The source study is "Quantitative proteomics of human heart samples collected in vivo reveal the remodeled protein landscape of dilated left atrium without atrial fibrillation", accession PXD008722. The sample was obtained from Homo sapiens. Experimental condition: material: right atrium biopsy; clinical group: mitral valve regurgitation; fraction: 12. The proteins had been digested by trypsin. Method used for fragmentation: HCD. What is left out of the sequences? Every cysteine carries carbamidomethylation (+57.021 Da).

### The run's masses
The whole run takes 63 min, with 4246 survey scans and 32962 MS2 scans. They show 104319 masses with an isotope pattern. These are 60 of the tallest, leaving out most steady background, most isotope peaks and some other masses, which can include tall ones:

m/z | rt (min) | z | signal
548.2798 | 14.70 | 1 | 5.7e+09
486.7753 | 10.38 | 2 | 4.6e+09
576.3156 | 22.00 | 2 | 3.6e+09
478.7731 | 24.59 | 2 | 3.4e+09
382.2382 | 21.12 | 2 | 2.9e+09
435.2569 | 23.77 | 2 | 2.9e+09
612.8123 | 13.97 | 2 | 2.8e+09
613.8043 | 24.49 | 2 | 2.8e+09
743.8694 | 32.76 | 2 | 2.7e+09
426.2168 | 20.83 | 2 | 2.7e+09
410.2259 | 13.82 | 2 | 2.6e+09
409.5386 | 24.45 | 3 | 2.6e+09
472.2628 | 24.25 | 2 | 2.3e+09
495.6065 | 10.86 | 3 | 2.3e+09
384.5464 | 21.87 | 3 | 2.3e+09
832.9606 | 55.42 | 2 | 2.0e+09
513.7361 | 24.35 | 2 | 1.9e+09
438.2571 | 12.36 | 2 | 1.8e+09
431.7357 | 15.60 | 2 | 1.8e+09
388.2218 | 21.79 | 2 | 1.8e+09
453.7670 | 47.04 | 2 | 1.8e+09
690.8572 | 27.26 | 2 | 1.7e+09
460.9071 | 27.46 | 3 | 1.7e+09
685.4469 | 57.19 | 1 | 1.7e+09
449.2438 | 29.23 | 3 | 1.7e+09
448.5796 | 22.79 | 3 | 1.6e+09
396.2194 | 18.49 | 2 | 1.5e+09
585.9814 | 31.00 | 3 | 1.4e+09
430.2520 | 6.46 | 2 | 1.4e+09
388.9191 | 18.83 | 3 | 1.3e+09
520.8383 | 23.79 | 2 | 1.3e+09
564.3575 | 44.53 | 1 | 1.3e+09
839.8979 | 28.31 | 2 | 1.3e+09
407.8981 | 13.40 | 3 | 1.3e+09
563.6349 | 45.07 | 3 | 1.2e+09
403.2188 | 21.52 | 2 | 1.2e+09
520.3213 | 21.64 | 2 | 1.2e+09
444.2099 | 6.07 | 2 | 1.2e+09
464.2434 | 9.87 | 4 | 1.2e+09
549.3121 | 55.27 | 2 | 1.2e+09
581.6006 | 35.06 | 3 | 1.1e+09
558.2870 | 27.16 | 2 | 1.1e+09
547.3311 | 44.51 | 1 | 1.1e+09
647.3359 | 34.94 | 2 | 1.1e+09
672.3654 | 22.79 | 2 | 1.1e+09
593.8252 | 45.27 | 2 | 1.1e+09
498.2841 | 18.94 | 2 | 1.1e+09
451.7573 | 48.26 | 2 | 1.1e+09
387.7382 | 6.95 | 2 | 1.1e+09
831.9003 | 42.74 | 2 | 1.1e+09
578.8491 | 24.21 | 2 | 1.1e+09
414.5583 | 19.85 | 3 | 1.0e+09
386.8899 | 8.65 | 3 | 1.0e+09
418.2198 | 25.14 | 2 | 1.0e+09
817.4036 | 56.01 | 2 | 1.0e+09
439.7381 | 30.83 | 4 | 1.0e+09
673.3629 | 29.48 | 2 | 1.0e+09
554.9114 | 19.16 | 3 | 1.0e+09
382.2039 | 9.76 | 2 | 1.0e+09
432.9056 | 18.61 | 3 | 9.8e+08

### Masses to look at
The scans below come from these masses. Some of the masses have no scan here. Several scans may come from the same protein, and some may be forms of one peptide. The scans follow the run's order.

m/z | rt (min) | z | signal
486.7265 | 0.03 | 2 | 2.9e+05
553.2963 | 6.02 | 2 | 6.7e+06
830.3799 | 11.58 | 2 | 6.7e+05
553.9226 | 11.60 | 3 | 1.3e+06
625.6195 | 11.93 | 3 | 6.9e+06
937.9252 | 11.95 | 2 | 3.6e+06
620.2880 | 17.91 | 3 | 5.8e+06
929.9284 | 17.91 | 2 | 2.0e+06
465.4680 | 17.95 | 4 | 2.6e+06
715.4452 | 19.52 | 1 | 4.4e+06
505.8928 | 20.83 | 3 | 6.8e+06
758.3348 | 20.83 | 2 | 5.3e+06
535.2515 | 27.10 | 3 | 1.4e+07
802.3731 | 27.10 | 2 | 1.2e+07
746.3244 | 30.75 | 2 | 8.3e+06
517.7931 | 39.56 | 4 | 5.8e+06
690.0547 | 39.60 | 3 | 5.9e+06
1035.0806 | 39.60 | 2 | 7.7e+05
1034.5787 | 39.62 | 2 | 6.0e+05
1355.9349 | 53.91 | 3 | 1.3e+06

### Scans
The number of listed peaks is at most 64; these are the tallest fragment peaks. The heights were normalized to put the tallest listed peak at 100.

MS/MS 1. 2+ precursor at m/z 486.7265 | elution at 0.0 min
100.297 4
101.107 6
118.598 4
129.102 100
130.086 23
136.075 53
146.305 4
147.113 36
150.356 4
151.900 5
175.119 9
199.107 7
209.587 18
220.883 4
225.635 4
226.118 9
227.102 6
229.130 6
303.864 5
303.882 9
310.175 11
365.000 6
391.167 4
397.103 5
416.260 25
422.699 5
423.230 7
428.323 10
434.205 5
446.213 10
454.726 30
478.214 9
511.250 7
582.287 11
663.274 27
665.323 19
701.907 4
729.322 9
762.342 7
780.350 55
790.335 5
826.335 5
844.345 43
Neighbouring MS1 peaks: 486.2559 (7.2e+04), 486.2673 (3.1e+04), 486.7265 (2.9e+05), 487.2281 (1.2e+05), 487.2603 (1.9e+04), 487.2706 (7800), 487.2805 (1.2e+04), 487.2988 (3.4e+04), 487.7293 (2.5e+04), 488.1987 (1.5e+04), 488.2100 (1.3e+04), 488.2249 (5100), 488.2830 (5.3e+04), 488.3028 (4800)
Rank 1: KDM[Oxidation]ASNYK
Estimated probability: 0.99
Ion assignments:
  101.107 a1+
  129.102 y1-H2O+
  130.086 y1-NH3+
  136.075 imm. Y
  147.113 y1+
  226.118 b2-H2O+
  227.102 b2-NH3+
  310.175 y2+
  391.167 b3+
  454.726 parent-CH4SO++
  478.214 parent-NH3++
  511.250 y4+
  582.287 y5+
  663.274 b6+
  665.323 y6-CH4SO+
  729.322 y6+
  762.342 b7-CH4SO+
  780.350 y7-CH4SO+
  826.335 b7+
  844.345 y7+

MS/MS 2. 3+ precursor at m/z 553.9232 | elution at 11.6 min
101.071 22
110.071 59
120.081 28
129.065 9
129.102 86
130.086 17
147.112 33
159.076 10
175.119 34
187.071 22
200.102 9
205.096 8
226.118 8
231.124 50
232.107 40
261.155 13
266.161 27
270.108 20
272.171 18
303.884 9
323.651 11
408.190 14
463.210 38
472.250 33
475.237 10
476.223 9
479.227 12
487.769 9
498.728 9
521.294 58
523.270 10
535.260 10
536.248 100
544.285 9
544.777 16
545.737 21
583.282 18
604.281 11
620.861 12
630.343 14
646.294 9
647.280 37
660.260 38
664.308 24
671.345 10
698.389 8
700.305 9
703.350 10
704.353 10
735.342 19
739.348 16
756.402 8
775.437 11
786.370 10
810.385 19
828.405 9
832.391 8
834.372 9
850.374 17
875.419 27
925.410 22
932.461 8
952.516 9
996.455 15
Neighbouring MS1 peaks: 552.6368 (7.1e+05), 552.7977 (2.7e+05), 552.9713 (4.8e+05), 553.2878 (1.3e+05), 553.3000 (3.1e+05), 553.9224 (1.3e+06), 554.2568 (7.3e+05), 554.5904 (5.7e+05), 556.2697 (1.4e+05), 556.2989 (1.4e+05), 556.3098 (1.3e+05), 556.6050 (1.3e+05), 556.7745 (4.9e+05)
Rank 1: KHPGDFGADAQGAM[Oxidation]NK
Estimated probability: 0.99
Ion assignments:
  101.071 imm. Q
  110.071 imm. H
  120.081 imm. F
  129.065 GA internal
  129.102 y1-H2O+
  130.086 y1-NH3+
  147.112 y1+
  159.076 AD-CO internal
  187.071 AD internal
  200.102 AQ internal
  205.096 FG internal
  261.155 y2+
  266.161 b2+
  270.108 PGD internal
  408.190 y3+
  463.210 b9++
  472.250 y5-CH4SO+
  479.227 y4+
  498.728 b10++
  535.260 b5+
  536.248 y5+
  647.280 y6-NH3+
  664.308 y6+
  671.345 y7-CH4SO+
  700.305 b14++
  735.342 y7+
  739.348 b7+
  786.370 y8-CH4SO+
  810.385 b8+
  850.374 y8+
  925.410 b9+
  996.455 b10+

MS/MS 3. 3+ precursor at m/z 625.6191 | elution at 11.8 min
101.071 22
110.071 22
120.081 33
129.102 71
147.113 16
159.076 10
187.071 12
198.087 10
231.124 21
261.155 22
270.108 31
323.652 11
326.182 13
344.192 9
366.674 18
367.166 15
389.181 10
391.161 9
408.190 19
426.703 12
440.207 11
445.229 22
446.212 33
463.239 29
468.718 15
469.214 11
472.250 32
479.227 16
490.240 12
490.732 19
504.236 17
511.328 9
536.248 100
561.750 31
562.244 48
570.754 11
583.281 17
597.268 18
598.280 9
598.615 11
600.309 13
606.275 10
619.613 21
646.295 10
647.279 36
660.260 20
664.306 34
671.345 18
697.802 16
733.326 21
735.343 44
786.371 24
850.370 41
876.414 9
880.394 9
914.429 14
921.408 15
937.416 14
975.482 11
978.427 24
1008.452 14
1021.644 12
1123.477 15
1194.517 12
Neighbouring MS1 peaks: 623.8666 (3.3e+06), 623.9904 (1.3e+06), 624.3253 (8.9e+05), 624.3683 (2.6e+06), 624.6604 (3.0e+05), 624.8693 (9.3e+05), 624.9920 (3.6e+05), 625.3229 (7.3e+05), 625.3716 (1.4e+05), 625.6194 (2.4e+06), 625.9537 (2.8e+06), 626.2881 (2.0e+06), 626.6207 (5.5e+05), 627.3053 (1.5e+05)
Compared with scan 2, this peptide measures about 215.09 Da heavier. Recurring here: scan 2's y1+, y2+, y3+, y4+, y5+, y6+, y7+ and y8+. Moved by the same mass, divided by the ion's charge: that scan's b9++ to 570.754 (b11++ here), b10++ to 606.275 (b12++ here).
Rank 1: QSKHPGDFGADAQGAM[Oxidation]NK
Estimated probability: 0.99
Ion assignments:
  101.071 a1+
  110.071 imm. H
  120.081 imm. F
  129.102 y1-H2O+
  147.113 y1+
  159.076 AD-CO internal
  187.071 AD internal
  198.087 b2-H2O+
  261.155 y2+
  270.108 PGD internal
  326.182 b3-H2O+
  344.192 b3+
  366.674 b7-H2O++
  367.166 b7-NH3++
  391.161 y3-NH3+
  408.190 y3+
  440.207 b8-H2O++
  463.239 b4-H2O+
  468.718 b9-H2O++
  469.214 b9-NH3++
  472.250 y5-CH4SO+
  479.227 y4+
  504.236 b10-H2O++
  536.248 y5+
  561.750 b11-H2O++
  562.244 b11-NH3++
  570.754 b11++
  597.268 b12-H2O++
  600.309 y6-CH4SO+
  606.275 b12++
  619.613 parent-H2O+++
  647.279 y6-NH3+
  664.306 y6+
  671.345 y7-CH4SO+
  697.802 y14++
  733.326 b7-NH3+
  735.343 y7+
  786.371 y8-CH4SO+
  850.370 y8+
  880.394 b8-NH3+
  914.429 y10-CH4SO+
  921.408 y9+
  937.416 b9-NH3+
  978.427 y10+
  1008.452 b10-NH3+
  1123.477 b11-NH3+
  1194.517 b12-NH3+

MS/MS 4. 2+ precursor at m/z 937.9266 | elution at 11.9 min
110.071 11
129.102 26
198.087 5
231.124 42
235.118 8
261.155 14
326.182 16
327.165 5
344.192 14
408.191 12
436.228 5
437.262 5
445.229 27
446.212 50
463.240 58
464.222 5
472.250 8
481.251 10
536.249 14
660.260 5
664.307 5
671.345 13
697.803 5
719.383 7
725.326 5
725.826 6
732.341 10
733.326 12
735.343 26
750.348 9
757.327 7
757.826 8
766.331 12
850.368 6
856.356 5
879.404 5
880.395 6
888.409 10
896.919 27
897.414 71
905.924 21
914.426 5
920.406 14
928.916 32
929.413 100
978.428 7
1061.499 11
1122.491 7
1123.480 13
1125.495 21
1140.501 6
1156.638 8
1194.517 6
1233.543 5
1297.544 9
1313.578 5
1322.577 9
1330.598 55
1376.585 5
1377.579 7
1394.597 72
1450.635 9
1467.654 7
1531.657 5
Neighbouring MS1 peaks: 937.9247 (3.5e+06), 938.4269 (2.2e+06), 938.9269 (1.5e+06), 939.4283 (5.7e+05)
The same neutral mass as scan 3, at another charge and at about the same time. Recurring here: that scan's y2+, y3+, y5+, y6+, y7+, y8+, y10+ and y14++.
Rank 1: QSKHPGDFGADAQGAM[Oxidation]NK
Estimated probability: 0.99
Ion assignments:
  110.071 imm. H
  129.102 y1-H2O+
  198.087 b2-H2O+
  235.118 HP internal
  261.155 y2+
  326.182 b3-H2O+
  327.165 b3-NH3+
  344.192 b3+
  408.191 y3+
  463.240 b4-H2O+
  464.222 b4-NH3+
  472.250 y5-CH4SO+
  481.251 b4+
  536.249 y5+
  664.307 y6+
  671.345 y7-CH4SO+
  697.803 y14++
  725.326 b15-H2O++
  725.826 b15-NH3++
  732.341 b7-H2O+
  733.326 b7-NH3+
  735.343 y7+
  750.348 b7+
  757.327 y15-H2O++
  757.826 y15-H2O++ 13C
  766.331 y15++
  850.368 y8+
  856.356 b17-NH3++
  879.404 b8-H2O+
  880.395 b8-NH3+
  897.414 b8+
  905.924 parent-CH4SO++
  914.426 y10-CH4SO+
  928.916 parent-H2O++
  929.413 parent-NH3++
  978.428 y10+
  1061.499 y11-CH4SO+
  1122.491 b11-H2O+
  1123.480 b11-NH3+
  1125.495 y11+
  1140.501 b11+
  1194.517 b12-NH3+
  1233.543 y13-CH4SO+
  1297.544 y13+
  1322.577 b13-NH3+
  1330.598 y14-CH4SO+
  1376.585 y14-H2O+
  1377.579 y14-NH3+
  1394.597 y14+
  1450.635 b15-NH3+
  1467.654 b15+
  1531.657 y15+

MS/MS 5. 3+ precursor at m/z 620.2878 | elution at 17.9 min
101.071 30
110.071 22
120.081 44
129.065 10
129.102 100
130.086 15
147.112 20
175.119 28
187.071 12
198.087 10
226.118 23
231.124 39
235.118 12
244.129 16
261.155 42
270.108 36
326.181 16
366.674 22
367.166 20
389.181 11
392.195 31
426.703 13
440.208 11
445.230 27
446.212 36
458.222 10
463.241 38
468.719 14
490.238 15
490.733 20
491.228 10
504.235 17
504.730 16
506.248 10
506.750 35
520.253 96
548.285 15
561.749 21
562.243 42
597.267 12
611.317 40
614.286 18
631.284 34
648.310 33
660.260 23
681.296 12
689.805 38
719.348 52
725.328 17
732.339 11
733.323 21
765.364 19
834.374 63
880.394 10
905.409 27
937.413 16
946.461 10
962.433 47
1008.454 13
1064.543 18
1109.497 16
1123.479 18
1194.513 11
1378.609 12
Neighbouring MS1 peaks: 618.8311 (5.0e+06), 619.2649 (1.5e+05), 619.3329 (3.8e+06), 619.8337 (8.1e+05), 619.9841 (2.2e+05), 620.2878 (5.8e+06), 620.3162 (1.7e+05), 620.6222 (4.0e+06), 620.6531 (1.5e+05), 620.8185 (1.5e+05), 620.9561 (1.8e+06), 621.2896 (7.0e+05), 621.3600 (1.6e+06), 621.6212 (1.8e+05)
Relative to scan 3, this peptide measures about 15.99 Da lighter. Recurring here: scan 3's y1+ and y2+. Shifted by that mass: scan 3's y3+ to 392.195, y5+ to 520.253, y6+ to 648.310, y7+ to 719.348, y8+ to 834.374.
Rank 1: QSKHPGDFGADAQGAMNK
Estimated probability: 0.99
Ion assignments:
  101.071 a1+
  110.071 imm. H
  120.081 imm. F
  129.065 GA internal
  129.102 y1-H2O+
  130.086 y1-NH3+
  147.112 y1+
  187.071 AD internal
  198.087 b2-H2O+
  235.118 HP internal
  244.129 y2-NH3+
  261.155 y2+
  270.108 PGD internal
  326.181 b3-H2O+
  366.674 b7-H2O++
  367.166 b7-NH3++
  392.195 y3+
  440.208 b8-H2O++
  468.719 b9-H2O++
  504.235 b10-H2O++
  504.730 b10-NH3++
  520.253 y5+
  561.749 b11-H2O++
  562.243 b11-NH3++
  597.267 b12-H2O++
  614.286 parent-H2O+++
  631.284 y6-NH3+
  648.310 y6+
  681.296 y14-NH3++
  689.805 y14++
  719.348 y7+
  725.328 b15-H2O++
  732.339 b7-H2O+
  733.323 b7-NH3+
  834.374 y8+
  880.394 b8-NH3+
  905.409 y9+
  937.413 b9-NH3+
  962.433 y10+
  1008.454 b10-NH3+
  1109.497 y11+
  1123.479 b11-NH3+
  1194.513 b12-NH3+
  1378.609 y14+

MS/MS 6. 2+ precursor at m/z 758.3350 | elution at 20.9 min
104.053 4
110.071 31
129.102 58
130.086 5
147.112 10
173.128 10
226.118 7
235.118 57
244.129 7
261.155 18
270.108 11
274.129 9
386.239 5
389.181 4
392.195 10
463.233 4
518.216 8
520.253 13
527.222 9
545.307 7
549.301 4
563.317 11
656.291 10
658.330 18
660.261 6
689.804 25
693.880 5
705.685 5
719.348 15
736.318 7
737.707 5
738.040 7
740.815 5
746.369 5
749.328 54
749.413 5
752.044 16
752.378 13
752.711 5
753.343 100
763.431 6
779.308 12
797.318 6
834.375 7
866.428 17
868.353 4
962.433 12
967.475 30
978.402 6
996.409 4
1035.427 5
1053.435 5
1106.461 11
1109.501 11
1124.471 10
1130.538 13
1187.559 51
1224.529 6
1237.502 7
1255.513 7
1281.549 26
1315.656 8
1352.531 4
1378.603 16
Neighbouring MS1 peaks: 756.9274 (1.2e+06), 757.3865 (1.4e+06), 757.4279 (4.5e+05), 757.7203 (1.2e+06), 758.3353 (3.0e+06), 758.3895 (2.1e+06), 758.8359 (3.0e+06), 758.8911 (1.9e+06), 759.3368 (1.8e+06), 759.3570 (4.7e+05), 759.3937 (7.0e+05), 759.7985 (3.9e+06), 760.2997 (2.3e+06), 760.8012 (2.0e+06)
Compared with scan 5, this peptide measures about 343.19 Da lighter. Shared peaks include that scan's y3+, y5+, y7+, y8+, y10+, y11+, y14+ and y14++.
Rank 1: HPGDFGADAQGAMNK
Estimated probability: 0.99
Ion assignments:
  104.053 imm. M
  110.071 imm. H
  129.102 y1-H2O+
  130.086 y1-NH3+
  147.112 y1+
  235.118 b2+
  244.129 y2-NH3+
  261.155 y2+
  270.108 PGD internal
  274.129 b3-H2O+
  392.195 y3+
  463.233 y4+
  518.216 b11-H2O++
  520.253 y5+
  527.222 b11++
  689.804 y14++
  719.348 y7+
  749.328 parent-H2O++
  779.308 b8-H2O+
  797.318 b8+
  834.375 y8+
  868.353 b9+
  962.433 y10+
  978.402 b10-H2O+
  996.409 b10+
  1035.427 b11-H2O+
  1053.435 b11+
  1106.461 b12-H2O+
  1109.501 y11+
  1124.471 b12+
  1224.529 y12+
  1237.502 b13-H2O+
  1255.513 b13+
  1281.549 y13+
  1352.531 b14-NH3+
  1378.603 y14+
Another precursor seems to contribute: SIKGYTLPPHCSR, charge 2, m/z 758.39; its peaks: b4+ 386.239, b5+ 549.301, y5+ 656.291, y6+ 753.343, b7+ 763.431, y7+ 866.428, y8+ 967.475, y9+ 1130.538, y10+ 1187.559, y11+ 1315.656

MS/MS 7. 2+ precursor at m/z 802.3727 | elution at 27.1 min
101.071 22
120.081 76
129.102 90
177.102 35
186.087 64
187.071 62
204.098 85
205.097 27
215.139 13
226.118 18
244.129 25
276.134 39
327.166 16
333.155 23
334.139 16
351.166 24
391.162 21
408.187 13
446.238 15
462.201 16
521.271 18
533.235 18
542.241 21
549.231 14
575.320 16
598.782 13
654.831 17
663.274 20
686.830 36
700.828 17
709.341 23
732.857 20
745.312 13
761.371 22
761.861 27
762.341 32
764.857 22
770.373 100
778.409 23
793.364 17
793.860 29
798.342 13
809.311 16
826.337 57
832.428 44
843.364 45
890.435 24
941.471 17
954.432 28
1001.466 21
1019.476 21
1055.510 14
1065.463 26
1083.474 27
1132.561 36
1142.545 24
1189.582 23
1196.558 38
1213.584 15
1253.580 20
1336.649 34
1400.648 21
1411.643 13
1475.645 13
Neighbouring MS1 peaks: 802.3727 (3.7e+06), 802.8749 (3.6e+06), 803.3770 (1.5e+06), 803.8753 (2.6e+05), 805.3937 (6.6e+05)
Against scan 1, the neutral mass is about 631.29 Da heavier. Recurring here: scan 1's b3+, b6+ and b7+. Moved by the same mass: scan 1's y1+ to 778.409 (y7+ here), y2+ to 941.471 (y8+ here), y4+ to 1142.545 (y10+ here), y5+ to 1213.584 (y11+ here), y7+ to 1475.645 (y13+ here).
Rank 1: KDM[Oxidation]ASNYKELGFQG
Estimated probability: 0.99
Ion assignments:
  101.071 imm. Q
  120.081 imm. F
  177.102 GF-CO internal
  186.087 y2-H2O+
  187.071 y2-NH3+
  204.098 y2+
  205.097 GF internal
  226.118 b2-H2O+
  244.129 b2+
  276.134 FQ internal
  327.166 b3-CH4SO+
  333.155 y3-H2O+
  334.139 y3-NH3+
  351.166 y3+
  391.162 b3+
  408.187 y4+
  446.238 LGFQ internal
  462.201 b4+
  521.271 y5+
  533.235 b9-H2O++
  542.241 b9++
  549.231 b5+
  598.782 b10++
  663.274 b6+
  700.828 b12++
  762.341 b7-CH4SO+
  764.857 b13++
  770.373 parent-CH4SO++
  778.409 y7+
  793.364 parent-H2O++
  793.860 parent-NH3++
  798.342 a7+
  809.311 b7-NH3+
  826.337 b7+
  890.435 b8-CH4SO+
  941.471 y8+
  954.432 b8+
  1019.476 b9-CH4SO+
  1055.510 y9+
  1065.463 b9-H2O+
  1083.474 b9+
  1132.561 b10-CH4SO+
  1142.545 y10+
  1189.582 b11-CH4SO+
  1196.558 b10+
  1213.584 y11+
  1253.580 b11+
  1336.649 b12-CH4SO+
  1400.648 b12+
  1411.643 y13-CH4SO+
  1475.645 y13+

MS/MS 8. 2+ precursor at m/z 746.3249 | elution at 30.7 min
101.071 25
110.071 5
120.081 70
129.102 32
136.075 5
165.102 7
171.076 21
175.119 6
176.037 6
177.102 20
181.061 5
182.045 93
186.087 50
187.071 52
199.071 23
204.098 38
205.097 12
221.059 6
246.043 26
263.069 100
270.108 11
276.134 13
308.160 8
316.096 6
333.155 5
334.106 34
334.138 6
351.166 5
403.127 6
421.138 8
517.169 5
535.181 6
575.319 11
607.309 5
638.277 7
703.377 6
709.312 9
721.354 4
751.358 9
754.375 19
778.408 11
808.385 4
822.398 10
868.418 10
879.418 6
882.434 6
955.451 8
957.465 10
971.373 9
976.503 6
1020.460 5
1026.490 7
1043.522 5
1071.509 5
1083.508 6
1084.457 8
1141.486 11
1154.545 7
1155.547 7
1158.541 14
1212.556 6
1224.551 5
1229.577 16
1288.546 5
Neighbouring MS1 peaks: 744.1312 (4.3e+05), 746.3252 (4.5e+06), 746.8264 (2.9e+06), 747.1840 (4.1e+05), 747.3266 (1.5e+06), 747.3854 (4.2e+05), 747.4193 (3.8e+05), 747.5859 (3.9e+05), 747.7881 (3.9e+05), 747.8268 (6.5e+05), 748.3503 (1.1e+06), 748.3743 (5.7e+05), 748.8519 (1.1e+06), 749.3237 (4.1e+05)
Rank 1: DM[Dioxidation]ASNYKELGFQG
Estimated probability: 0.30
Ion assignments:
  101.071 imm. Q
  120.081 imm. F
  136.075 imm. Y
  186.087 y2-H2O+
  187.071 y2-NH3+
  204.098 y2+
  333.155 y3-H2O+
  334.138 y3-NH3+
  351.166 y3+
  778.408 y7+
  971.373 b8+
  1084.457 b9+
  1141.486 b10+
  1288.546 b11+

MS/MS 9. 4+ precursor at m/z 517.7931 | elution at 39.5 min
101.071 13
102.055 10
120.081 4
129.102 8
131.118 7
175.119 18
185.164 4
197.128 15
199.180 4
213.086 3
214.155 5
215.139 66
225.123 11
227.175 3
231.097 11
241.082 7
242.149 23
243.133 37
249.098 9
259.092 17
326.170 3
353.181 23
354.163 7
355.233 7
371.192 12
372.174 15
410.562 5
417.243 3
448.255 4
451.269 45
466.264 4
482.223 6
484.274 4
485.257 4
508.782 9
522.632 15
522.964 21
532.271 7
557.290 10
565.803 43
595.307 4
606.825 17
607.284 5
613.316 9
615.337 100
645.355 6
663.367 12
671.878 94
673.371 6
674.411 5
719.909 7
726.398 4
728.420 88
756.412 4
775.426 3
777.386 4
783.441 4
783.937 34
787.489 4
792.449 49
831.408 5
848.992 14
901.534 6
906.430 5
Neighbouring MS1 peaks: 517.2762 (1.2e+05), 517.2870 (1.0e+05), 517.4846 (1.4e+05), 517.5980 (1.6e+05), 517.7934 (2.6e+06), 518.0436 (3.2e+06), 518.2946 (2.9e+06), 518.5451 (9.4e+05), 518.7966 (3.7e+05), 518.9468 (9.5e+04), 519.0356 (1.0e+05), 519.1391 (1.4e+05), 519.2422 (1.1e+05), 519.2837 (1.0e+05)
Rank 1: IEELQLIVNDKSQNLRR
Estimated probability: 0.99
Ion assignments:
  101.071 imm. Q
  102.055 imm. E
  175.119 y1+
  199.180 LI-CO internal
  214.155 LQ-CO internal
  215.139 a2+
  225.123 b2-H2O+
  227.175 LI internal
  231.097 EE-CO internal
  241.082 EE-H2O internal
  242.149 LQ internal
  243.133 b2+
  259.092 EE internal
  353.181 ELQ-H2O internal
  354.163 b3-H2O+
  355.233 LQL internal
  371.192 ELQ internal
  372.174 b3+
  410.562 y10+++
  448.255 y11+++
  451.269 y7++
  484.274 ELQL internal
  485.257 b4+
  508.782 y8++
  557.290 y9-NH3++
  565.803 y9++
  595.307 b5-H2O+
  606.825 y10-NH3++
  613.316 b5+
  615.337 y10++
  663.367 y11-NH3++
  671.878 y11++
  719.909 y12-NH3++
  726.398 b6+
  728.420 y12++
  756.412 y6-NH3+
  783.441 y13-H2O++
  783.937 y13-NH3++
  792.449 y13++
  848.992 y14++
  901.534 y7+
Another precursor seems to contribute: YRADTLGELDLER, charge 3, m/z 517.60; its peaks: y3+ 417.243, y4+ 532.271, b5+ 607.284, y5+ 645.355, b7+ 777.386, b8+ 906.430

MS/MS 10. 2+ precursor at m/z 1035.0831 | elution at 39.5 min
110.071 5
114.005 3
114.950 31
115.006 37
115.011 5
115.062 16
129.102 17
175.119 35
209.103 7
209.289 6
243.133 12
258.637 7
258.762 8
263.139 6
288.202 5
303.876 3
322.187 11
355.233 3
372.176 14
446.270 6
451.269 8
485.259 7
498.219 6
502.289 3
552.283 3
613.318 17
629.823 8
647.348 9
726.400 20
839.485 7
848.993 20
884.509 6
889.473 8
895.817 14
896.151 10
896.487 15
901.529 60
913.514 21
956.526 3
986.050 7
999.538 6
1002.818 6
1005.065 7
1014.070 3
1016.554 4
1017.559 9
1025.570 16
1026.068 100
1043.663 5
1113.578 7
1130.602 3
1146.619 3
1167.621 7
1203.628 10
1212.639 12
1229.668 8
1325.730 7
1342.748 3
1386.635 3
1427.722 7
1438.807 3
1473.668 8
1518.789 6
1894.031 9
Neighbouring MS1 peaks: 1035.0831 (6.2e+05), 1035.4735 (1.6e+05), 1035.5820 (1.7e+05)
Rank 1: IEELQLIVNDKSQNLRR isolated at M+1
Estimated probability: 0.99
Ion assignments:
  175.119 y1+
  243.133 b2+
  355.233 LQL internal
  372.176 b3+
  485.259 b4+
  613.318 b5+
  726.400 b6+
  839.485 b7+
  848.993 y14++
  884.509 y7-NH3+
  901.529 y7+
  913.514 y15++
  999.538 y8-NH3+
  1016.554 y8+
  1017.559 y8+ 13C
  1025.570 parent-H2O++
  1026.068 parent-NH3++
  1113.578 y9-NH3+
  1130.602 y9+
  1167.621 b10+
  1212.639 y10-NH3+
  1229.668 y10+
  1325.730 y11-NH3+
  1342.748 y11+
  1438.807 y12-NH3+
  1894.031 b16+

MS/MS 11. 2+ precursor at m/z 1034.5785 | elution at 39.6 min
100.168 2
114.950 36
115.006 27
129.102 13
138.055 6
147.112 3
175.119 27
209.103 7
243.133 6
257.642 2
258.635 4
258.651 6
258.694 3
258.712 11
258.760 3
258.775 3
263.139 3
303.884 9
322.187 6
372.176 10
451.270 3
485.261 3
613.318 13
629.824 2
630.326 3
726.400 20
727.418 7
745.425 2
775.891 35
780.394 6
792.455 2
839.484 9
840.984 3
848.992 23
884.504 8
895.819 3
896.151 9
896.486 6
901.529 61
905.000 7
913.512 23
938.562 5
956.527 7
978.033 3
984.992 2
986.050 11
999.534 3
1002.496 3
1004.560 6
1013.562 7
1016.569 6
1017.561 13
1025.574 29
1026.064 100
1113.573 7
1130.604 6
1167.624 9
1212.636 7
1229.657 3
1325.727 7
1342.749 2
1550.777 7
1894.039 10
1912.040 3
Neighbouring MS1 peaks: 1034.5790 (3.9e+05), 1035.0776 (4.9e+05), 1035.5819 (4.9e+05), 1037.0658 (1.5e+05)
Same neutral mass as scan 9, in a different charge state and at about the same time. Recurring here: scan 9's b3+, b4+, b5+, b6+, y1+, y7+, y13++ and y14++.
Rank 1: IEELQLIVNDKSQNLRR
Estimated probability: 0.99
Ion assignments:
  175.119 y1+
  243.133 b2+
  372.176 b3+
  485.261 b4+
  613.318 b5+
  726.400 b6+
  792.455 y13++
  839.484 b7+
  848.992 y14++
  884.504 y7-NH3+
  901.529 y7+
  905.000 y15-NH3++
  913.512 y15++
  938.562 b8+
  978.033 y16++
  999.534 y8-NH3+
  1016.569 y8+
  1025.574 parent-H2O++
  1026.064 parent-NH3++
  1113.573 y9-NH3+
  1130.604 y9+
  1167.624 b10+
  1212.636 y10-NH3+
  1229.657 y10+
  1325.727 y11-NH3+
  1342.749 y11+
  1894.039 b16+

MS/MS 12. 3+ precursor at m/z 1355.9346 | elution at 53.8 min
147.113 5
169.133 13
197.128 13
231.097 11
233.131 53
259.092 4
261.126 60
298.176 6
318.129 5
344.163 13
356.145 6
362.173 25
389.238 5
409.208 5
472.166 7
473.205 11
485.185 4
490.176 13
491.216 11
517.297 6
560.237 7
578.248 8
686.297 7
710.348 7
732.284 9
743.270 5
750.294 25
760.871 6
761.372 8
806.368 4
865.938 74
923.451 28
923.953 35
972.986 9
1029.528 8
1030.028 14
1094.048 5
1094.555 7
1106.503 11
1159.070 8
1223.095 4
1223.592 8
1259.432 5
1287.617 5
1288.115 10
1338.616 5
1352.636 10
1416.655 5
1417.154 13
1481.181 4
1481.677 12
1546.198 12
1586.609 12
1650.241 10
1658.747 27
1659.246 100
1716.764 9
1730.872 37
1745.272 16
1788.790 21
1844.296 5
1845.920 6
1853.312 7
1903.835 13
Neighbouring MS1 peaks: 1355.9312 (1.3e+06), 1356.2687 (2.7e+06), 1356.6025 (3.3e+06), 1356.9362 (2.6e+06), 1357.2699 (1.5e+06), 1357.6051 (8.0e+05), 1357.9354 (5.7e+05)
Rank 1: M[Oxidation]LTESGDPEEEEEEEEELVDPLTTVREQCEQLEK
Estimated probability: 0.99
Ion assignments:
  147.113 y1+
  197.128 b2-CH4SO+
  231.097 TE internal
  233.131 a2+
  259.092 EE internal
  261.126 b2+
  298.176 b3-CH4SO+
  318.129 TES internal
  344.163 b3-H2O+
  356.145 PEE internal
  362.173 b3+
  389.238 y3+
  473.205 b4-H2O+
  485.185 PEEE internal
  491.216 b4+
  517.297 y4+
  560.237 b5-H2O+
  578.248 b5+
  686.297 b7-CH4SO+
  710.348 y11++
  732.284 b7-H2O+
  743.270 PEEEEE internal
  750.294 b7+
  760.871 y12++
  761.372 y12++ 13C
  806.368 y6+
  865.938 y14++
  923.451 y15++
  923.953 y15++ 13C
  972.986 y16++
  1029.528 y17++
  1030.028 y17++ 13C
  1094.048 y18++
  1094.555 y18++ 13C
  1223.095 y20++
  1223.592 y20++ 13C
  1287.617 y21++
  1288.115 y21++ 13C
  1416.655 y23++
  1417.154 y23++ 13C
  1481.181 y24++
  1481.677 y24++ 13C
  1650.241 y27-NH3++
  1658.747 y27++
  1659.246 y27++ 13C
  1730.872 y14+
  1844.296 y31-NH3++

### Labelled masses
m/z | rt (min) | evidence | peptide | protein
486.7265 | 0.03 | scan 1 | KDM[Oxidation]ASNYK | MB
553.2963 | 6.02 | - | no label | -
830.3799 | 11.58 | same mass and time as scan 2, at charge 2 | KHPGDFGADAQGAM[Oxidation]NK | MB
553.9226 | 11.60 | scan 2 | KHPGDFGADAQGAM[Oxidation]NK | MB
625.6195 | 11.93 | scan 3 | QSKHPGDFGADAQGAM[Oxidation]NK | MB
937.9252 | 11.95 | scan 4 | QSKHPGDFGADAQGAM[Oxidation]NK | MB
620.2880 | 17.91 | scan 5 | QSKHPGDFGADAQGAMNK | MB
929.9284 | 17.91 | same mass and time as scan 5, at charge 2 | QSKHPGDFGADAQGAMNK | MB
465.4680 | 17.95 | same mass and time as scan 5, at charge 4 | QSKHPGDFGADAQGAMNK | MB
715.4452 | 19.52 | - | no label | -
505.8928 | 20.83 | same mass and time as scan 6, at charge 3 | HPGDFGADAQGAMNK | MB
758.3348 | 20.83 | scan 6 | HPGDFGADAQGAMNK | MB
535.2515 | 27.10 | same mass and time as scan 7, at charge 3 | KDM[Oxidation]ASNYKELGFQG | MB
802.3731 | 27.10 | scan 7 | KDM[Oxidation]ASNYKELGFQG | MB
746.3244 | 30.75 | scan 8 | DM[Dioxidation]ASNYKELGFQG (only a guess) | MB, if the peptide is right
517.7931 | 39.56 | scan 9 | IEELQLIVNDKSQNLRR | PSMC5
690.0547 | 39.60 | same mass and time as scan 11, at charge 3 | IEELQLIVNDKSQNLRR | PSMC5
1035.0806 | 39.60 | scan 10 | IEELQLIVNDKSQNLRR isolated at M+1 | PSMC5
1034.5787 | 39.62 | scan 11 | IEELQLIVNDKSQNLRR | PSMC5
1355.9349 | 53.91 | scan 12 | M[Oxidation]LTESGDPEEEEEEEEELVDPLTTVREQCEQLEK | UQCRHL (or a close relative)

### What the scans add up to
- Scans 1, 2, 3, 4, 5, 6 and 7: 5 peptides of Myoglobin (MB, P02144). These scans cover residues 117-134 and 141-154 of its 154 residues. Scan 8 may belong here too.